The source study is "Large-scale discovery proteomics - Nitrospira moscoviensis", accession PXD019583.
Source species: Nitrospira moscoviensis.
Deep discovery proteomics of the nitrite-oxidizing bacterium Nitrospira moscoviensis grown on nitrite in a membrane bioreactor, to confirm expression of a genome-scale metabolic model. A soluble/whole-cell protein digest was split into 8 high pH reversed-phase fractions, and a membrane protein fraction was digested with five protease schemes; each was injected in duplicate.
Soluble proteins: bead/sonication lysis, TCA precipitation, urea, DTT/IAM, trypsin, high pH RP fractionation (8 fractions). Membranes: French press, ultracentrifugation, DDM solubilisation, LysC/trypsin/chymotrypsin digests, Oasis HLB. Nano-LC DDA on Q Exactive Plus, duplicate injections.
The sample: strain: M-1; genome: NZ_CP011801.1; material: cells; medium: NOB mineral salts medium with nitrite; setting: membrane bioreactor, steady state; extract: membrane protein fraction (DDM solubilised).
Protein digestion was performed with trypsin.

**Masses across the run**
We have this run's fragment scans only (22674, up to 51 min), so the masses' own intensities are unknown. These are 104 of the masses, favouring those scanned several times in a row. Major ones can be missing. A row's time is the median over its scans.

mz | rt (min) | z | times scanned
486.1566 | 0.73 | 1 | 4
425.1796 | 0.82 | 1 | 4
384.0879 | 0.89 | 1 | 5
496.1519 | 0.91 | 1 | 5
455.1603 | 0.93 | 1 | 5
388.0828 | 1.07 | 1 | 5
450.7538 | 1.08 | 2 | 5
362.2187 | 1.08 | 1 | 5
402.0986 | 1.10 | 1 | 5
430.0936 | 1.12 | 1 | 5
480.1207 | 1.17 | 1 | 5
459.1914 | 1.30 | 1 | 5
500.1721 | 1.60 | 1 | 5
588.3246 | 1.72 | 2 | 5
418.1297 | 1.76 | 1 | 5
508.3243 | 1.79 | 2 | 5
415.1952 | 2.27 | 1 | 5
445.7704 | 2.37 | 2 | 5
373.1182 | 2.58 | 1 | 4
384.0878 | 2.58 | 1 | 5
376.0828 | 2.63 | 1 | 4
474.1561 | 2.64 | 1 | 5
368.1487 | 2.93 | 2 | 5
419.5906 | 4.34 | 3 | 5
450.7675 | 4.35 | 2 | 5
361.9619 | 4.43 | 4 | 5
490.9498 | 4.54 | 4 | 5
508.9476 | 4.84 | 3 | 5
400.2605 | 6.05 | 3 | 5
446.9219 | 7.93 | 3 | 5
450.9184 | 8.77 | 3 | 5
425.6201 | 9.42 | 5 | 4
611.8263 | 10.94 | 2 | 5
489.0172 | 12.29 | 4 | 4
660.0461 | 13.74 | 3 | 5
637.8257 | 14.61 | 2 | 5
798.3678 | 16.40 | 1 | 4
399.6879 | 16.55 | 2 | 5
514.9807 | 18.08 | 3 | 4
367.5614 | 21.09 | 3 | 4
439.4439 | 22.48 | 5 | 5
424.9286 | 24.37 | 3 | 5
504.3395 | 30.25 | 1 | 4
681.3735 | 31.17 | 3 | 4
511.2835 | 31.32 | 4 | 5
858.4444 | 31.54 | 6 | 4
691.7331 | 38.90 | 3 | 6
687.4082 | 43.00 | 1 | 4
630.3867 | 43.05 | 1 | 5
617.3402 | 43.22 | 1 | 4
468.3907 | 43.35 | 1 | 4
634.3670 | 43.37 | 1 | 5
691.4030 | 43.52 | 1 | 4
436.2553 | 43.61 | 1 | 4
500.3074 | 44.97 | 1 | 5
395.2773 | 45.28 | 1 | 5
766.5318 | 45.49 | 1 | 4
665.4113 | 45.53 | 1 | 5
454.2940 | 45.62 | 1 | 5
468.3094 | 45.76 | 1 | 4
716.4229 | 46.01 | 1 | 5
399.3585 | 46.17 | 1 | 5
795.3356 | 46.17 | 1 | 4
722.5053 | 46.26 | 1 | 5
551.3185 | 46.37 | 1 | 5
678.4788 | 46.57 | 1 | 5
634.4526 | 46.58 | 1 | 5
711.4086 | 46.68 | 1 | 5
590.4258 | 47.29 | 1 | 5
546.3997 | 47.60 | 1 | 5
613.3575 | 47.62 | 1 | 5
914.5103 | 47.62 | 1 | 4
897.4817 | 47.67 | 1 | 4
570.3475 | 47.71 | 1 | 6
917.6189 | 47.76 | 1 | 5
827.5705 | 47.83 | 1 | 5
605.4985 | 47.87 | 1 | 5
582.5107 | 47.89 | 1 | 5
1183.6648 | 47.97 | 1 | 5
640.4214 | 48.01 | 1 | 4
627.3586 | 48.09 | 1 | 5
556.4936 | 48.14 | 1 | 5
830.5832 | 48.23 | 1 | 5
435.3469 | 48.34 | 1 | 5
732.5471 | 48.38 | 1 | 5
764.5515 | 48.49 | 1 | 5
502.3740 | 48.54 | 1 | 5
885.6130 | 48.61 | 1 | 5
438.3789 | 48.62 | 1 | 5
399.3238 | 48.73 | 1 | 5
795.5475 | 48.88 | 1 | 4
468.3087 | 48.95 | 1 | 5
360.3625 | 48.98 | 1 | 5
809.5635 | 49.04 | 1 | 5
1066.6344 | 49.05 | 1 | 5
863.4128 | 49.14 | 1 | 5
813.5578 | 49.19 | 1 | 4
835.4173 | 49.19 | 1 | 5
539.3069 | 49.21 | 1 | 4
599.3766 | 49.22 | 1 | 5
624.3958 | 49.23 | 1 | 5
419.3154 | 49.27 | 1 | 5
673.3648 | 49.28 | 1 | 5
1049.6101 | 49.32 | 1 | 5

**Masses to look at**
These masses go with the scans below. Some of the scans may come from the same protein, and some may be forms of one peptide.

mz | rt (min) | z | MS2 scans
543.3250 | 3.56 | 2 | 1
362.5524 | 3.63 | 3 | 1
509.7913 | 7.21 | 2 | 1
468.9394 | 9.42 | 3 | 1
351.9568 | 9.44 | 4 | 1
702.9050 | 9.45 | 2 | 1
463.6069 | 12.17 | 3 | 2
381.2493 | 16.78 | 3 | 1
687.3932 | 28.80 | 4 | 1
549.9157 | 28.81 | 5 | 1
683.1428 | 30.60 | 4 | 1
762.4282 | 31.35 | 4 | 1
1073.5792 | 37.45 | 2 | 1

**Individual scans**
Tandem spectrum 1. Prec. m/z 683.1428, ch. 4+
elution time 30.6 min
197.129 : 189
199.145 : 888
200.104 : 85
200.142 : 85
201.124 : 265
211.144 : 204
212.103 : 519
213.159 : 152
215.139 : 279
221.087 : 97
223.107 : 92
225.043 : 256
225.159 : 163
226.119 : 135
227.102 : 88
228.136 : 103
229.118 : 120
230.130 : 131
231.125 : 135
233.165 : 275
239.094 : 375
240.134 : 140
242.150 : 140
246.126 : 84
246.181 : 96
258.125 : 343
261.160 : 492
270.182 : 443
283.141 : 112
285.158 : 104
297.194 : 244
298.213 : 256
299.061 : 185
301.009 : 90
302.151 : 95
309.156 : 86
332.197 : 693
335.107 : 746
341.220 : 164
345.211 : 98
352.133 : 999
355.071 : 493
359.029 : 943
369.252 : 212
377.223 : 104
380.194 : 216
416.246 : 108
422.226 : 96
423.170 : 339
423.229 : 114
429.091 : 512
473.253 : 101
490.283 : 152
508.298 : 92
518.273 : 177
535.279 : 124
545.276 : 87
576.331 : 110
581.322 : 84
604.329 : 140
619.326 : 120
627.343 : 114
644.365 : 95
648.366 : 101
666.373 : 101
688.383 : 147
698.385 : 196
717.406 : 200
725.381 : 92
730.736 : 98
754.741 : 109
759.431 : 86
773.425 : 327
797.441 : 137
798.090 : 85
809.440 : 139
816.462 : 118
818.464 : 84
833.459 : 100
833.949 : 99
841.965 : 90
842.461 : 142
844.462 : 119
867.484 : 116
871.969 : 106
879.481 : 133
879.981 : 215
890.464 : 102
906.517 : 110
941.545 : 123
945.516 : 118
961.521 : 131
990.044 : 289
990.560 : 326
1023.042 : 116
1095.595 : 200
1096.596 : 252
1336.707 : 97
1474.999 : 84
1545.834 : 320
Hits:
1) VVVAVAPNPAKHPLFNLAERLDMVK via the M+1 peak - confident
Protein: Phosphopantetheine adenylyltransferase (coaD, A0A0K2GC93)
Interpreted peaks:
246.181: y(2)
377.223: y(3)
890.464: y(7)
961.521: y(8)
1545.834: y(13)
773.425: y(13)++
841.965: y(14)++
604.329: y(15)+++
990.044: y(17)++
698.385: y(18)+++
1095.595: y(19)++
730.736: y(19)+++
199.145: b(2)
298.213: b(3)
369.252: b(4)
833.459: y(14)-NH3++
842.461: y(14)++ iso1

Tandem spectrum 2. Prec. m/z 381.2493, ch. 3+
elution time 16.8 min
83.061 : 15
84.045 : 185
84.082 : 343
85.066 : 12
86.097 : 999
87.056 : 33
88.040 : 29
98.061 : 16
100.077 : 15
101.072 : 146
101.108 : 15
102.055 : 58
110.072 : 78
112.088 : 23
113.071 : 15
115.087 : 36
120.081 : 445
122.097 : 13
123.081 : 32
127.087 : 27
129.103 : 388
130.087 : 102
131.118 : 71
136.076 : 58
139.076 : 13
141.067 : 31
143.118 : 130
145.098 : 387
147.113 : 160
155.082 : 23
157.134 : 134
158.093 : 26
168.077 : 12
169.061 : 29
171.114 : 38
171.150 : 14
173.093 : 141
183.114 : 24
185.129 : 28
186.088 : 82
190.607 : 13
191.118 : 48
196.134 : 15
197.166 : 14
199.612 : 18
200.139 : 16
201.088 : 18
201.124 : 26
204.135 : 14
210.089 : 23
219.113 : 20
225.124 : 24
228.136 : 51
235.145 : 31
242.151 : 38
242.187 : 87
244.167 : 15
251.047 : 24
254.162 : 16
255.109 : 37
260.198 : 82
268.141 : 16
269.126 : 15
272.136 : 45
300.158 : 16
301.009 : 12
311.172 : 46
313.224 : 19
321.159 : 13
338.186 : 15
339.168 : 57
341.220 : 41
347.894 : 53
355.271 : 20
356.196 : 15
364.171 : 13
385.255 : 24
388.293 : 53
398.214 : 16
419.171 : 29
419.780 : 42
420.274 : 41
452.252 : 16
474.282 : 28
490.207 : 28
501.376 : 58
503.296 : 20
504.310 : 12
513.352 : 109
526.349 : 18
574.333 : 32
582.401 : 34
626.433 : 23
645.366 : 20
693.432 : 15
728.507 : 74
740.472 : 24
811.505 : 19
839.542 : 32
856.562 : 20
Hits:
1) TAIQGGILKIK - confident
Protein: Transcriptional regulator, LuxR family (NITMOv2_4457, A0A0K2GIR6)
Interpreted peaks:
147.113: y(1)
260.198: y(2)
388.293: y(3)
501.376: y(4)
728.507: y(7)
856.562: y(8)
173.093: b(2)
129.103: y(1)-H2O
130.087: y(1)-NH3
242.187: y(2)-H2O
839.542: y(8)-NH3
420.274: y(8)-NH3++
155.082: b(2)-H2O
145.098: a(2)
228.136: int. GGI
341.220: int. GGIL
355.271: int. ILK
356.196: int. IQGG
84.045: Imm-Q-NH3
84.082: Imm-K-NH3
86.097: Imm-L/I
101.072: Imm-Q
101.108: Imm-K

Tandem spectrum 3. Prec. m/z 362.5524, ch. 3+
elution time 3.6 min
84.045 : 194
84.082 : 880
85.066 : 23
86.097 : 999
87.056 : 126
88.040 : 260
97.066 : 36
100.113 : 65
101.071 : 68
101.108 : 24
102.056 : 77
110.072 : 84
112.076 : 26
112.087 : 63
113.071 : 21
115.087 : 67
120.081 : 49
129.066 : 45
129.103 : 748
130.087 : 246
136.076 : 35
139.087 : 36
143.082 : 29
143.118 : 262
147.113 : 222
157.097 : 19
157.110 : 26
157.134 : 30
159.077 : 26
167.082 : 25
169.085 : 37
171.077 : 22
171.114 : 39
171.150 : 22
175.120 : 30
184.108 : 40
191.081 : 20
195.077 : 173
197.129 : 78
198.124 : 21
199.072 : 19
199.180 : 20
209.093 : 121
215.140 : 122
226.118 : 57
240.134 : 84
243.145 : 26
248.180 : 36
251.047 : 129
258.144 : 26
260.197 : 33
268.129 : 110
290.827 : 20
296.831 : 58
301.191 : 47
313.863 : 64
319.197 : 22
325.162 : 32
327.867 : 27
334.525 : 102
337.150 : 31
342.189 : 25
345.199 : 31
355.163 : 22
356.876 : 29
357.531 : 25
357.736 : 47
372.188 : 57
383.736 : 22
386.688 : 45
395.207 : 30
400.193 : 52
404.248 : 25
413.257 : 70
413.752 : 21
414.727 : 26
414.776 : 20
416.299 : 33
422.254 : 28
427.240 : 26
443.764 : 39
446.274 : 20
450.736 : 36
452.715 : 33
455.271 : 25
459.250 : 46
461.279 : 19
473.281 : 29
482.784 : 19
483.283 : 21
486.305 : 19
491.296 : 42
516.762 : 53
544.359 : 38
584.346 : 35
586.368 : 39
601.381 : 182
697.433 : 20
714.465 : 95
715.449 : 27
Hits:
1) NKEIGQRLK - confident
Protein: Transcriptional regulator, LuxR family (NITMOv2_4457, A0A0K2GIR6)
Interpreted peaks:
147.113: y(1)
260.197: y(2)
416.299: y(3)
544.359: y(4)
601.381: y(5)
301.191: y(5)++
714.465: y(6)
357.736: y(6)++
422.254: y(7)++
486.305: y(8)++
243.145: b(2)
372.188: b(3)
129.103: y(1)-H2O
130.087: y(1)-NH3
697.433: y(6)-NH3
413.257: y(7)-H2O++
226.118: b(2)-NH3
113.071: b(2)-H2O++
355.163: b(3)-NH3
87.056: a(1)
356.876: precursor-NH3+++
342.189: int. GQR
455.271: int. IGQR
84.045: Imm-E-H2O
84.082: Imm-K-NH3
86.097: Imm-L/I
101.071: Imm-Q
101.108: Imm-K
102.056: Imm-E
112.087: Imm-R-NH3

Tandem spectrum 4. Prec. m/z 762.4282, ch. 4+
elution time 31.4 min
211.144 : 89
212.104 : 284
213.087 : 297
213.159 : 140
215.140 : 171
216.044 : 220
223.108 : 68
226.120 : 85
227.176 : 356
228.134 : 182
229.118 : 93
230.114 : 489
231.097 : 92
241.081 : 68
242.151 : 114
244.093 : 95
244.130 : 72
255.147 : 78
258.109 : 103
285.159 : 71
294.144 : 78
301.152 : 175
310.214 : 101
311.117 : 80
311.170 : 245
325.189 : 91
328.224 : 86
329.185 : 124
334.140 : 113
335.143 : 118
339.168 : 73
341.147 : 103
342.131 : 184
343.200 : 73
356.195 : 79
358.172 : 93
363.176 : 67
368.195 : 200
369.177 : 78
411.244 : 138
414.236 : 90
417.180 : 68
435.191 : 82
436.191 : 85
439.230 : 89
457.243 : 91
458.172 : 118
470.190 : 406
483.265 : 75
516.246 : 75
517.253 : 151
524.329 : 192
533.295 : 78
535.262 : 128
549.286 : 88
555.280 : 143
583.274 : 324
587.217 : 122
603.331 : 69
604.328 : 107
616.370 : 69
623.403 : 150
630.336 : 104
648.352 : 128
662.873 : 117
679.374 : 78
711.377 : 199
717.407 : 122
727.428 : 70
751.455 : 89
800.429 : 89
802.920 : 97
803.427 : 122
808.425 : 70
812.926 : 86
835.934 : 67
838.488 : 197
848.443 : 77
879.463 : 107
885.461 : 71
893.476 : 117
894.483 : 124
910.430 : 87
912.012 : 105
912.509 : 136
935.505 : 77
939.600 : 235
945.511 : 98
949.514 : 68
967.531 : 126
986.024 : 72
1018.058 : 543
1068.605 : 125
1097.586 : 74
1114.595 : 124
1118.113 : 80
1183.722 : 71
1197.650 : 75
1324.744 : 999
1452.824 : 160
Hits:
1) LITQAGVQTVPDEQLKPLFESQVIRHV via the M+1 peak - confident
Protein: Putative Proteasome, beta subunit (NITMOv2_0803, A0A0K2G8F0)
Interpreted peaks:
255.147: y(2)
411.244: y(3)
524.329: y(4)
623.403: y(5)
751.455: y(6)
838.488: y(7)
967.531: y(8)
1114.595: y(9)
1324.744: y(11)
662.873: y(11)++
1452.824: y(12)
912.012: y(15)++
1018.058: y(17)++
1118.113: y(19)++
227.176: b(2)
328.224: b(3)
912.509: b(9)
949.514: y(8)-H2O
1097.586: y(9)-NH3
549.286: y(9)-NH3++
310.214: b(3)-H2O
228.134: int. AGV
301.152: int. TQA
325.189: int. ITQ-H2O
342.131: int. PDE
343.200: int. ITQ
356.195: int. QAGV
358.172: int. TQAG
414.236: int. ITQA
470.190: int. PDEQ
583.274: int. PDEQL

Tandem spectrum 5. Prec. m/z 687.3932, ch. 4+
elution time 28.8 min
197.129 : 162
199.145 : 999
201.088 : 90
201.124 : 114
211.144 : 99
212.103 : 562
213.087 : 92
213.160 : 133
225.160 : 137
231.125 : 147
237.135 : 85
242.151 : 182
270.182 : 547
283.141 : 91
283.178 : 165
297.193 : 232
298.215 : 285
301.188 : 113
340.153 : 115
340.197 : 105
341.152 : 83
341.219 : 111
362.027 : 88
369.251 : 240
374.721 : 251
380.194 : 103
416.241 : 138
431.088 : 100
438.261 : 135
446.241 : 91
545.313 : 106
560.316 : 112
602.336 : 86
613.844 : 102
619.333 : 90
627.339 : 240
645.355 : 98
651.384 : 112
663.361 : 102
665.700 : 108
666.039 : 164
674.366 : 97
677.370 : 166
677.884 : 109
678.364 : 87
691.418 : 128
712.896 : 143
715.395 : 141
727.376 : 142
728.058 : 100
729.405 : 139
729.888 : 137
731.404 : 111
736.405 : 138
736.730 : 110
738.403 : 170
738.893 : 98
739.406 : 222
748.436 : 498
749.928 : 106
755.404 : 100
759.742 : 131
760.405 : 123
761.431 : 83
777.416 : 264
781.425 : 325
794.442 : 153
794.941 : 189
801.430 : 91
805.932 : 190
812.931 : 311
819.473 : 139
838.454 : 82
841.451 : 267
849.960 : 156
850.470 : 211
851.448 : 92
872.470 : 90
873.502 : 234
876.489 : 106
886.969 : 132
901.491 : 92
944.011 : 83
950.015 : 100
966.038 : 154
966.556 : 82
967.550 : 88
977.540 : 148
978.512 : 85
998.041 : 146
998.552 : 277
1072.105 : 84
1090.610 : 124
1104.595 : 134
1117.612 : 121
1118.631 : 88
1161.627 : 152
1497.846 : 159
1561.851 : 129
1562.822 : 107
Hits:
1) VVVAVAPNPAKHPLFNLAERLDM(+15.99)VK via the M+2 peak - fairly confident
Protein: Phosphopantetheine adenylyltransferase (coaD, A0A0K2GC93)
Interpreted peaks:
777.416: y(6)
1090.610: y(9)
1561.851: y(13)
781.425: y(13)++
849.960: y(14)++
998.041: y(17)++
665.700: y(17)+++
759.742: y(20)+++
199.145: b(2)
298.215: b(3)
369.251: b(4)
760.405: y(6)-NH3
1497.846: y(13)-CH4SO
841.451: y(14)-NH3++
819.473: b(16)-NH3++
242.151: int. AVA
270.182: int. VVA
283.141: int. APN
297.193: int. PAK
341.219: int. VAVA
380.194: int. APNP
446.241: int. FNLA
666.039: y(17)+++ iso1

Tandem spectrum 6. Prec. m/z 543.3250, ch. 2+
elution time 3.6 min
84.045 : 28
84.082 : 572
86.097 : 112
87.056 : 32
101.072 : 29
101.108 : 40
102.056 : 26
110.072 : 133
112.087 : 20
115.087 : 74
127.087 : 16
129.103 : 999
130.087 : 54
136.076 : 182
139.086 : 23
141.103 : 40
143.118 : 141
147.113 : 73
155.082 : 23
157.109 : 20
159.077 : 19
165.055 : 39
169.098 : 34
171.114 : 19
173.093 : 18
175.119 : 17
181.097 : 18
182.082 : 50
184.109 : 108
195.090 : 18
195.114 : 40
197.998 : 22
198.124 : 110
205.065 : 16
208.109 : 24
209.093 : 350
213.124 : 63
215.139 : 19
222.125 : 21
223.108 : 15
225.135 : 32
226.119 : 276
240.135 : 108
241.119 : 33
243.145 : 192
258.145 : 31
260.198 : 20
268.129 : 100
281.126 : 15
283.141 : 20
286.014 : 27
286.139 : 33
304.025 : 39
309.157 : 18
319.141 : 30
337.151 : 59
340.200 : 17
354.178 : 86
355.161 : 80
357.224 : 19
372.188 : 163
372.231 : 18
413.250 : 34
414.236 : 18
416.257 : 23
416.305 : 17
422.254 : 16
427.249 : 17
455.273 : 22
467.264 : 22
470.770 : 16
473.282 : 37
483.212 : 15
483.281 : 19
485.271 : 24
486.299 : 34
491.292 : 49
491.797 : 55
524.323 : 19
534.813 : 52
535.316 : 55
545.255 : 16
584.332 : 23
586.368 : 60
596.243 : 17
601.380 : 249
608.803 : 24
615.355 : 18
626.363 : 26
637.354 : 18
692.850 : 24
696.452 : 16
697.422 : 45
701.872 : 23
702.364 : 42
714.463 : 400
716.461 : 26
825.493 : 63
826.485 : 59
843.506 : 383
Same neutral mass as scan 3, in a different charge state and at about the same time. The peaks in common include that scan's b(2), b(3), y(1), y(2), y(5), y(6), y(7)++ and y(8)++.
Hits:
1) NKEIGQRLK - confident
Protein: Transcriptional regulator, LuxR family (NITMOv2_4457, A0A0K2GIR6)
Interpreted peaks:
147.113: y(1)
260.198: y(2)
601.380: y(5)
714.463: y(6)
843.506: y(7)
422.254: y(7)++
486.299: y(8)++
243.145: b(2)
372.188: b(3)
485.271: b(4)
129.103: y(1)-H2O
130.087: y(1)-NH3
825.493: y(7)-H2O
826.485: y(7)-NH3
413.250: y(7)-H2O++
225.135: b(2)-H2O
226.119: b(2)-NH3
354.178: b(3)-H2O
355.161: b(3)-NH3
467.264: b(4)-H2O
87.056: a(1)
534.813: precursor-NH3++
455.273: int. IGQR
84.045: Imm-E-H2O
84.082: Imm-K-NH3
86.097: Imm-L/I
101.072: Imm-Q
101.108: Imm-K
102.056: Imm-E
112.087: Imm-R-NH3
535.316: precursor-NH3++ iso1

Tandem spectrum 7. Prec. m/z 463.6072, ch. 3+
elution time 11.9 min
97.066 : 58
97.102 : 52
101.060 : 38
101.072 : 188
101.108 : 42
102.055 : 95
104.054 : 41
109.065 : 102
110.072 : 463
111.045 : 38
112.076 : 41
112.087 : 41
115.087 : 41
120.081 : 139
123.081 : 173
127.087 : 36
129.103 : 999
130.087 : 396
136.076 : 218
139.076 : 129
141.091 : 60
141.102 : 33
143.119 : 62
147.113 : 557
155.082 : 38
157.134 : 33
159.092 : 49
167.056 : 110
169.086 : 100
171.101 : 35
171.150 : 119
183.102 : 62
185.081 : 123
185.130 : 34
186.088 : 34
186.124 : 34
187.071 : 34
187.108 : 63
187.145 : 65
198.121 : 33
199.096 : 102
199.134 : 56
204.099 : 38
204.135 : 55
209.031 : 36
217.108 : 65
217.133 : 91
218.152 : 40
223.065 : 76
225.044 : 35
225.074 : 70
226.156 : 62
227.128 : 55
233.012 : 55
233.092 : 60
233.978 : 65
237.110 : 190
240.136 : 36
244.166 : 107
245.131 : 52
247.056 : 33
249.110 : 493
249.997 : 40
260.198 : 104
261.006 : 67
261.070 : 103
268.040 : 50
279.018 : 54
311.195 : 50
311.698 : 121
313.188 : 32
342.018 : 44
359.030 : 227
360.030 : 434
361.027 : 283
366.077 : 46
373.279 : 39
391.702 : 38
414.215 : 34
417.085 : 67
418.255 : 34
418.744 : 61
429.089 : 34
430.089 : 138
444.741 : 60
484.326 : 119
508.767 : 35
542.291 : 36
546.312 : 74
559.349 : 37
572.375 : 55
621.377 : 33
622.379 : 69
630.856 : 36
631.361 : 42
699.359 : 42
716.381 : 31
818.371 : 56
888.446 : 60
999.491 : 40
Hits:
1) KMRVSNTAQLLK - confident
Protein: Transcriptional regulator, LuxR family (NITMOv2_4457, A0A0K2GIR6)
Interpreted peaks:
147.113: y(1)
260.198: y(2)
373.279: y(3)
187.145: y(3)++
572.375: y(5)
630.856: y(11)++
716.381: b(6)
444.741: b(8)++
508.767: b(9)++
129.103: y(1)-H2O
130.087: y(1)-NH3
699.359: b(6)-NH3
999.491: b(9)-NH3
101.108: a(1)
101.072: Imm-Q
104.054: Imm-M
112.087: Imm-R-NH3
631.361: y(11)++ iso1

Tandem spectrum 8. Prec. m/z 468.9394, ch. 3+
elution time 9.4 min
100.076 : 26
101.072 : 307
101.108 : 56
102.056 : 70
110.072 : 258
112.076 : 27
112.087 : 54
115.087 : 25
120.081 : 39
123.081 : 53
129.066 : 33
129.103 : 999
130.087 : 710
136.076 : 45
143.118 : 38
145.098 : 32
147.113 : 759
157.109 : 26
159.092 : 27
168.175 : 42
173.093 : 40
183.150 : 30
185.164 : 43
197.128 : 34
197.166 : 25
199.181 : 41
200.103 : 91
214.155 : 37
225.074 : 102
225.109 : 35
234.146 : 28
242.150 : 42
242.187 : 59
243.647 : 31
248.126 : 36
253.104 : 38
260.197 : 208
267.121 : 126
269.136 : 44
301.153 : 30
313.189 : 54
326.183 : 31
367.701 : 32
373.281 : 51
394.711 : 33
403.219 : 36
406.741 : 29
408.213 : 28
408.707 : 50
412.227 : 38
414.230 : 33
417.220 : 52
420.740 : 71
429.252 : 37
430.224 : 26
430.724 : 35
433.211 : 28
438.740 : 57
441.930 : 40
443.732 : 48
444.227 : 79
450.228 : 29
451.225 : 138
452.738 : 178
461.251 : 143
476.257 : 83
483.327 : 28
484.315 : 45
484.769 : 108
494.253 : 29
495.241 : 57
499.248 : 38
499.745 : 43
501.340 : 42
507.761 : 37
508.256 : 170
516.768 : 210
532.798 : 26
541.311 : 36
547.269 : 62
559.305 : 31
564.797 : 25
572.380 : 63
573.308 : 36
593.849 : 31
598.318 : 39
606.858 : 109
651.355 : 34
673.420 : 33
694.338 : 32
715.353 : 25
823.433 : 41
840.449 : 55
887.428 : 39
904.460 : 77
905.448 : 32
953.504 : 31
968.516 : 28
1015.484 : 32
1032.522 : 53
Compared with scan 7, the neutral mass is about 16.00 Da heavier. Shared peaks include that scan's y(1), y(2), y(3) and y(5). Shifted by that mass, divided by the ion's charge: that scan's b(8)++ to 452.738, b(9)++ to 516.768.
Hits:
1) KM(+15.99)RVSNTAQLLK - confident
Protein: Transcriptional regulator, LuxR family (NITMOv2_4457, A0A0K2GIR6)
Interpreted peaks:
147.113: y(1)
260.197: y(2)
373.281: y(3)
501.340: y(4)
572.380: y(5)
673.420: y(6)
417.220: b(7)++
904.460: b(8)
452.738: b(8)++
1032.522: b(9)
516.768: b(9)++
573.308: b(10)++
129.103: y(1)-H2O
130.087: y(1)-NH3
242.187: y(2)-H2O
483.327: y(4)-H2O
484.315: y(4)-NH3
414.230: b(3)-H2O
715.353: b(6)-NH3
408.213: b(7)-H2O++
408.707: b(7)-NH3++
443.732: b(8)-H2O++
444.227: b(8)-NH3++
507.761: b(9)-H2O++
508.256: b(9)-NH3++
564.797: b(10)-NH3++
101.108: a(1)
301.153: int. VSN
313.189: int. AQL
101.072: Imm-Q
112.087: Imm-R-NH3

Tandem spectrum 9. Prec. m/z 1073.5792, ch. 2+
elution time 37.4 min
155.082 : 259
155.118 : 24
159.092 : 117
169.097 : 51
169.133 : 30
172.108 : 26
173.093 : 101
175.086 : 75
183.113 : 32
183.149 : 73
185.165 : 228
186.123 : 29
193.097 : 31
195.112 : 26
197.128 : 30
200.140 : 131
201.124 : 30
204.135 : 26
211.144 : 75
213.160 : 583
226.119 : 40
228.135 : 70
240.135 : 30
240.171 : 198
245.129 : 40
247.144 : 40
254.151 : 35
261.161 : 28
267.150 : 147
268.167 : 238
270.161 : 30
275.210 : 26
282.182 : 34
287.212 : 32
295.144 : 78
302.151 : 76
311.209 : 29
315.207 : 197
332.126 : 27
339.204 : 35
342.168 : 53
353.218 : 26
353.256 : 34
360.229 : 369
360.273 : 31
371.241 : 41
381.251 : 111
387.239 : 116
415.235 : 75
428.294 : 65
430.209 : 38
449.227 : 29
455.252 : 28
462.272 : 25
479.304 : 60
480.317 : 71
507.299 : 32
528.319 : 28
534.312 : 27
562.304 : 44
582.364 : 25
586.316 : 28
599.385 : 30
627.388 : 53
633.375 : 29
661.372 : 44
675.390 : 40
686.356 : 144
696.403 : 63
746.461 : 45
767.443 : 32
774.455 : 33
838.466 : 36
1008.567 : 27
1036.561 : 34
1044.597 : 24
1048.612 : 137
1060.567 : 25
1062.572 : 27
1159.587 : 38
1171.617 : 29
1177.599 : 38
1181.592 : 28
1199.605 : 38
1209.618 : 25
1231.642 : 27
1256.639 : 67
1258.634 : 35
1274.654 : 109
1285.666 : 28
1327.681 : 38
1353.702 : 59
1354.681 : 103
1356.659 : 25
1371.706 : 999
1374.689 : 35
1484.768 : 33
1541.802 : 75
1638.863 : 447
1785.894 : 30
Hits:
1) LVFFPGIPPQLRGQTGTYGP via the M+1 peak - fairly confident
Protein: histidine kinase (NITMOv2_1387, A0A0K2GAB1)
Interpreted peaks:
173.093: y(2)
1177.599: y(11)
1274.654: y(12)
1371.706: y(13)
686.356: y(13)++
1541.802: y(15)
1638.863: y(16)
213.160: b(2)
360.229: b(3)
507.299: b(4)
661.372: b(6)
774.455: b(7)
155.082: y(2)-H2O
1159.587: y(11)-H2O
1256.639: y(12)-H2O
1353.702: y(13)-H2O
1354.681: y(13)-NH3
185.165: a(2)
479.304: a(4)
633.375: a(6)
746.461: a(7)
183.149: int. IP-CO
195.112: int. PP
211.144: int. IP
226.119: int. PQ
245.129: int. FP
247.144: int. VF
267.150: int. FF-CO
268.167: int. PGI
295.144: int. FF
302.151: int. FPG
339.204: int. PQL
415.235: int. FPGI
462.272: int. PGIPP

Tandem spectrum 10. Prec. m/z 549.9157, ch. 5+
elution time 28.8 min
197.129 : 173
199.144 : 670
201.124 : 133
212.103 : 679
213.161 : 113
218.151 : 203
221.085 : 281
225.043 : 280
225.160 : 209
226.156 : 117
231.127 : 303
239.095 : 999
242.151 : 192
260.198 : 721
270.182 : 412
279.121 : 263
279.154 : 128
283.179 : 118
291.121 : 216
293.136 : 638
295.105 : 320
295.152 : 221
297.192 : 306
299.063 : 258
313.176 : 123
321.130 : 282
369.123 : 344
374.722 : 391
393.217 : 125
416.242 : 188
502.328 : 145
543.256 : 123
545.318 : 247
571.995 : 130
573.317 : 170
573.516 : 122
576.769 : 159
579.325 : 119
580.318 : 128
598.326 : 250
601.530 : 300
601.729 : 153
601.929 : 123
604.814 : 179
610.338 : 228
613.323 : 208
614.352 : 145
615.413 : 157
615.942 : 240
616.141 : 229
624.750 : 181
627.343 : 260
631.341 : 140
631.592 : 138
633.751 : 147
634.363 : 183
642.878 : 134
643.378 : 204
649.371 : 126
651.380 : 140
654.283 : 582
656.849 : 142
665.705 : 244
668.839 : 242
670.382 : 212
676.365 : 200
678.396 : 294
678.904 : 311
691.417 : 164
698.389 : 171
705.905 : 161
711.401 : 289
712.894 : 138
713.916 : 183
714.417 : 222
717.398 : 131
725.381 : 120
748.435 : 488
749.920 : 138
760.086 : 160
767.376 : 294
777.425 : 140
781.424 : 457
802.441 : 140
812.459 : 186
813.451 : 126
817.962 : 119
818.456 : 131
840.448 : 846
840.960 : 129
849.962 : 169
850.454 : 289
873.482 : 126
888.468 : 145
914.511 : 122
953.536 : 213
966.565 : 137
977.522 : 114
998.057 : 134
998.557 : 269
Hits:
1) VVVAVAPNPAKHPLFNLAERLDM(+15.99)VK via the M+1 peak - tentative
Protein: Phosphopantetheine adenylyltransferase (coaD, A0A0K2GC93), if the peptide is right
Interpreted peaks:
393.217: y(3)
777.425: y(6)
977.522: y(8)
676.365: y(11)++
781.424: y(13)++
849.962: y(14)++
998.057: y(17)++
665.705: y(17)+++
199.144: b(2)
888.468: y(7)-H2O
817.962: y(14)-CH4SO++
840.960: y(14)-H2O++
998.557: y(17)++ iso1

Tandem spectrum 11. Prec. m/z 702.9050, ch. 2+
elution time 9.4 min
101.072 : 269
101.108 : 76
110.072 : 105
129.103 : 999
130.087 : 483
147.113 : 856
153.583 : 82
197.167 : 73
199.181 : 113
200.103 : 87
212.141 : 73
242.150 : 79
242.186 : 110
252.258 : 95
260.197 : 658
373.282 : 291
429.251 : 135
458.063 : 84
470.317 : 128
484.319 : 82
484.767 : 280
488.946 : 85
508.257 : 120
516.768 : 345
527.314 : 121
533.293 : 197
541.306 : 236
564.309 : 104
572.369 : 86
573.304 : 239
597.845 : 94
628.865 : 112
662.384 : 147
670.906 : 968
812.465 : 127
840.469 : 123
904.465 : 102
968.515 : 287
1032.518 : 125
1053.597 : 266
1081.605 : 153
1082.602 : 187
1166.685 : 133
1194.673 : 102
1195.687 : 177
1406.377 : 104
The same neutral mass as scan 8, at another charge and at about the same time. The peaks in common include scan 8's b(8), b(9), b(9)++, b(10)++, y(1), y(2), y(3) and y(5).
Hits:
1) KM(+15.99)RVSNTAQLLK - fairly confident
Protein: Transcriptional regulator, LuxR family (NITMOv2_4457, A0A0K2GIR6)
Interpreted peaks:
147.113: y(1)
260.197: y(2)
373.282: y(3)
572.369: y(5)
904.465: b(8)
1032.518: b(9)
516.768: b(9)++
573.304: b(10)++
129.103: y(1)-H2O
130.087: y(1)-NH3
242.186: y(2)-H2O
484.319: y(4)-NH3
212.141: b(2)-CH4SO
840.469: b(8)-CH4SO
508.257: b(9)-NH3++
1081.605: b(10)-CH4SO
564.309: b(10)-H2O++
101.108: a(1)
670.906: precursor-CH4SO++
101.072: Imm-Q
1082.602: b(10)-CH4SO iso1

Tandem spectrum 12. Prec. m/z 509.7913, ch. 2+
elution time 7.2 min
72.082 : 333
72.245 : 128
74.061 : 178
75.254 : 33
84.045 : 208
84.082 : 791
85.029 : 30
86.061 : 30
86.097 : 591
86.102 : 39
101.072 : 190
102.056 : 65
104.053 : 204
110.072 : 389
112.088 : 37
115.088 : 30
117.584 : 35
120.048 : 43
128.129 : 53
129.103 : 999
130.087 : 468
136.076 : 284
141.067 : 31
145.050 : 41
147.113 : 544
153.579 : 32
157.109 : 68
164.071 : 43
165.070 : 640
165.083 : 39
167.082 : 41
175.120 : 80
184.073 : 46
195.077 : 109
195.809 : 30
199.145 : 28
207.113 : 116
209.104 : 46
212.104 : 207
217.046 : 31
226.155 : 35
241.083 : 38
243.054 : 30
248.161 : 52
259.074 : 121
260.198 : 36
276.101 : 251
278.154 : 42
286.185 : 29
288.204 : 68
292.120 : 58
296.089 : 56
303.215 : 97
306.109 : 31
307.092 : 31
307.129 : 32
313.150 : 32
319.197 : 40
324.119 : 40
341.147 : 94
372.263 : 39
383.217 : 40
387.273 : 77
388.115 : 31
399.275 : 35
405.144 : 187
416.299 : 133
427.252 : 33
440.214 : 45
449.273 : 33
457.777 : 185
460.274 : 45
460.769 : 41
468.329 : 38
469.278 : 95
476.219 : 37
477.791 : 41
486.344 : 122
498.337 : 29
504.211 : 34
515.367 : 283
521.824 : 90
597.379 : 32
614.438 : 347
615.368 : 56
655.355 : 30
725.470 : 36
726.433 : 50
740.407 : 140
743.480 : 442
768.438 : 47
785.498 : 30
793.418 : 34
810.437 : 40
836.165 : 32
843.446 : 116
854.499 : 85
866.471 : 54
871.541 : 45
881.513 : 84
Hits:
1) M(+15.99)QEVVLRK - confident
Protein: Uncharacterized protein (NITMOv2_3785, A0A0K2GGW2)
Interpreted peaks:
147.113: y(1)
303.215: y(2)
416.299: y(3)
515.367: y(4)
614.438: y(5)
743.480: y(6)
871.541: y(7)
276.101: b(2)
405.144: b(3)
504.211: b(4)
129.103: y(1)-H2O
130.087: y(1)-NH3
286.185: y(2)-NH3
399.275: y(3)-NH3
498.337: y(4)-NH3
725.470: y(6)-H2O
212.104: b(2)-CH4SO
259.074: b(2)-NH3
341.147: b(3)-CH4SO
388.115: b(3)-NH3
440.214: b(4)-CH4SO
120.048: a(1)
476.219: a(4)
477.791: precursor-CH4SO++
468.329: int. VVLR
72.082: Imm-V
84.045: Imm-E-H2O
84.082: Imm-K-NH3
86.097: Imm-L/I
101.072: Imm-Q
102.056: Imm-E
104.053: Imm-M
112.088: Imm-R-NH3

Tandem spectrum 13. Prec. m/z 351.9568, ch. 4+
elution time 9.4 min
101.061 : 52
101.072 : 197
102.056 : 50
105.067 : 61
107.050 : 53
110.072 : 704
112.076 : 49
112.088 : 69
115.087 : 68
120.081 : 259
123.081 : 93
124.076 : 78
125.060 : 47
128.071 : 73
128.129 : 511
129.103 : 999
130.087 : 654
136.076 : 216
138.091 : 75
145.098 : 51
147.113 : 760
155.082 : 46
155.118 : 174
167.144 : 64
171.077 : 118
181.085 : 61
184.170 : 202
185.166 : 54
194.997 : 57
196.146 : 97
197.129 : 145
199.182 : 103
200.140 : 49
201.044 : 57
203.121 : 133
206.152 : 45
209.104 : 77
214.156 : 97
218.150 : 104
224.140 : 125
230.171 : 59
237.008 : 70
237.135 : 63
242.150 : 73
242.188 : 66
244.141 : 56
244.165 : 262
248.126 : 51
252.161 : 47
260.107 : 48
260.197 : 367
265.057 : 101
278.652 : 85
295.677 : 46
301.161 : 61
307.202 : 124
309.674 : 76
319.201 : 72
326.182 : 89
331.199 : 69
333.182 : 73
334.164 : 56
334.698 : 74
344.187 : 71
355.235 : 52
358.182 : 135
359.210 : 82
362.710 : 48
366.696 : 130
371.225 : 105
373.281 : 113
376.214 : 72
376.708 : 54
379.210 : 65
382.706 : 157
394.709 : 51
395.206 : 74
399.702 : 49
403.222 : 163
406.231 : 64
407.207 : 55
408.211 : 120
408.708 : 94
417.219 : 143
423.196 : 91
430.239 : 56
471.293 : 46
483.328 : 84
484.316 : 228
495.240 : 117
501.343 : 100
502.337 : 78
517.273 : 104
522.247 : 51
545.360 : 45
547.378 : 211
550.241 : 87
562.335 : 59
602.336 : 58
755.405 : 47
The same neutral mass as scan 8, at another charge and at about the same time. The peaks in common include scan 8's b(7)++, y(1), y(2), y(3) and y(4).
Hits:
1) KM(+15.99)RVSNTAQLLK - confident
Protein: Transcriptional regulator, LuxR family (NITMOv2_4457, A0A0K2GIR6)
Interpreted peaks:
147.113: y(1)
260.197: y(2)
373.281: y(3)
501.343: y(4)
309.674: b(5)++
366.696: b(6)++
417.219: b(7)++
129.103: y(1)-H2O
130.087: y(1)-NH3
242.188: y(2)-H2O
483.328: y(4)-H2O
484.316: y(4)-NH3
301.161: b(5)-NH3++
358.182: b(6)-NH3++
408.211: b(7)-H2O++
408.708: b(7)-NH3++
355.235: int. QLL
101.072: Imm-Q
112.088: Imm-R-NH3

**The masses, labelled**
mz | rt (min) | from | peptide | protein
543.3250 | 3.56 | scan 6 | NKEIGQRLK | Transcriptional regulator, LuxR family (A0A0K2GIR6)
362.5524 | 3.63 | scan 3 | NKEIGQRLK | Transcriptional regulator, LuxR family (A0A0K2GIR6)
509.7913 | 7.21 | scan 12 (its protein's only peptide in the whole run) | M(+15.99)QEVVLRK | Uncharacterized protein (A0A0K2GGW2) (rests on one peptide)
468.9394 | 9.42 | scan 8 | KM(+15.99)RVSNTAQLLK | Transcriptional regulator, LuxR family (A0A0K2GIR6)
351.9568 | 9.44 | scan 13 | KM(+15.99)RVSNTAQLLK | Transcriptional regulator, LuxR family (A0A0K2GIR6)
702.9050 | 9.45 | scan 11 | KM(+15.99)RVSNTAQLLK | Transcriptional regulator, LuxR family (A0A0K2GIR6)
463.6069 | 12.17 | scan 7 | KMRVSNTAQLLK | Transcriptional regulator, LuxR family (A0A0K2GIR6)
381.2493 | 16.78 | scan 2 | TAIQGGILKIK | Transcriptional regulator, LuxR family (A0A0K2GIR6)
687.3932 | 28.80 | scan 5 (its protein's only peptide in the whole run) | VVVAVAPNPAKHPLFNLAERLDM(+15.99)VK via the M+2 peak | coaD (rests on one peptide)
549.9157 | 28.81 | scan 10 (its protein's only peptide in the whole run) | VVVAVAPNPAKHPLFNLAERLDM(+15.99)VK via the M+1 peak (uncertain) | coaD, if the peptide is right (rests on one peptide)
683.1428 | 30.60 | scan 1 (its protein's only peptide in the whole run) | VVVAVAPNPAKHPLFNLAERLDMVK via the M+1 peak | coaD (rests on one peptide)
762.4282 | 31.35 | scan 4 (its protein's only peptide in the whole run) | LITQAGVQTVPDEQLKPLFESQVIRHV via the M+1 peak | Putative Proteasome, beta subunit (A0A0K2G8F0) (rests on one peptide)
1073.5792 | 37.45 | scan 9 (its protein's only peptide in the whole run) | LVFFPGIPPQLRGQTGTYGP via the M+1 peak | histidine kinase (A0A0K2GAB1) (rests on one peptide)

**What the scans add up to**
- Scans 2, 3, 6, 7, 8, 11 and 13: 3 peptides of Transcriptional regulator, LuxR family (NITMOv2_4457, A0A0K2GIR6). These scans cover residues 46-54 and 70-92 of its 92 residues.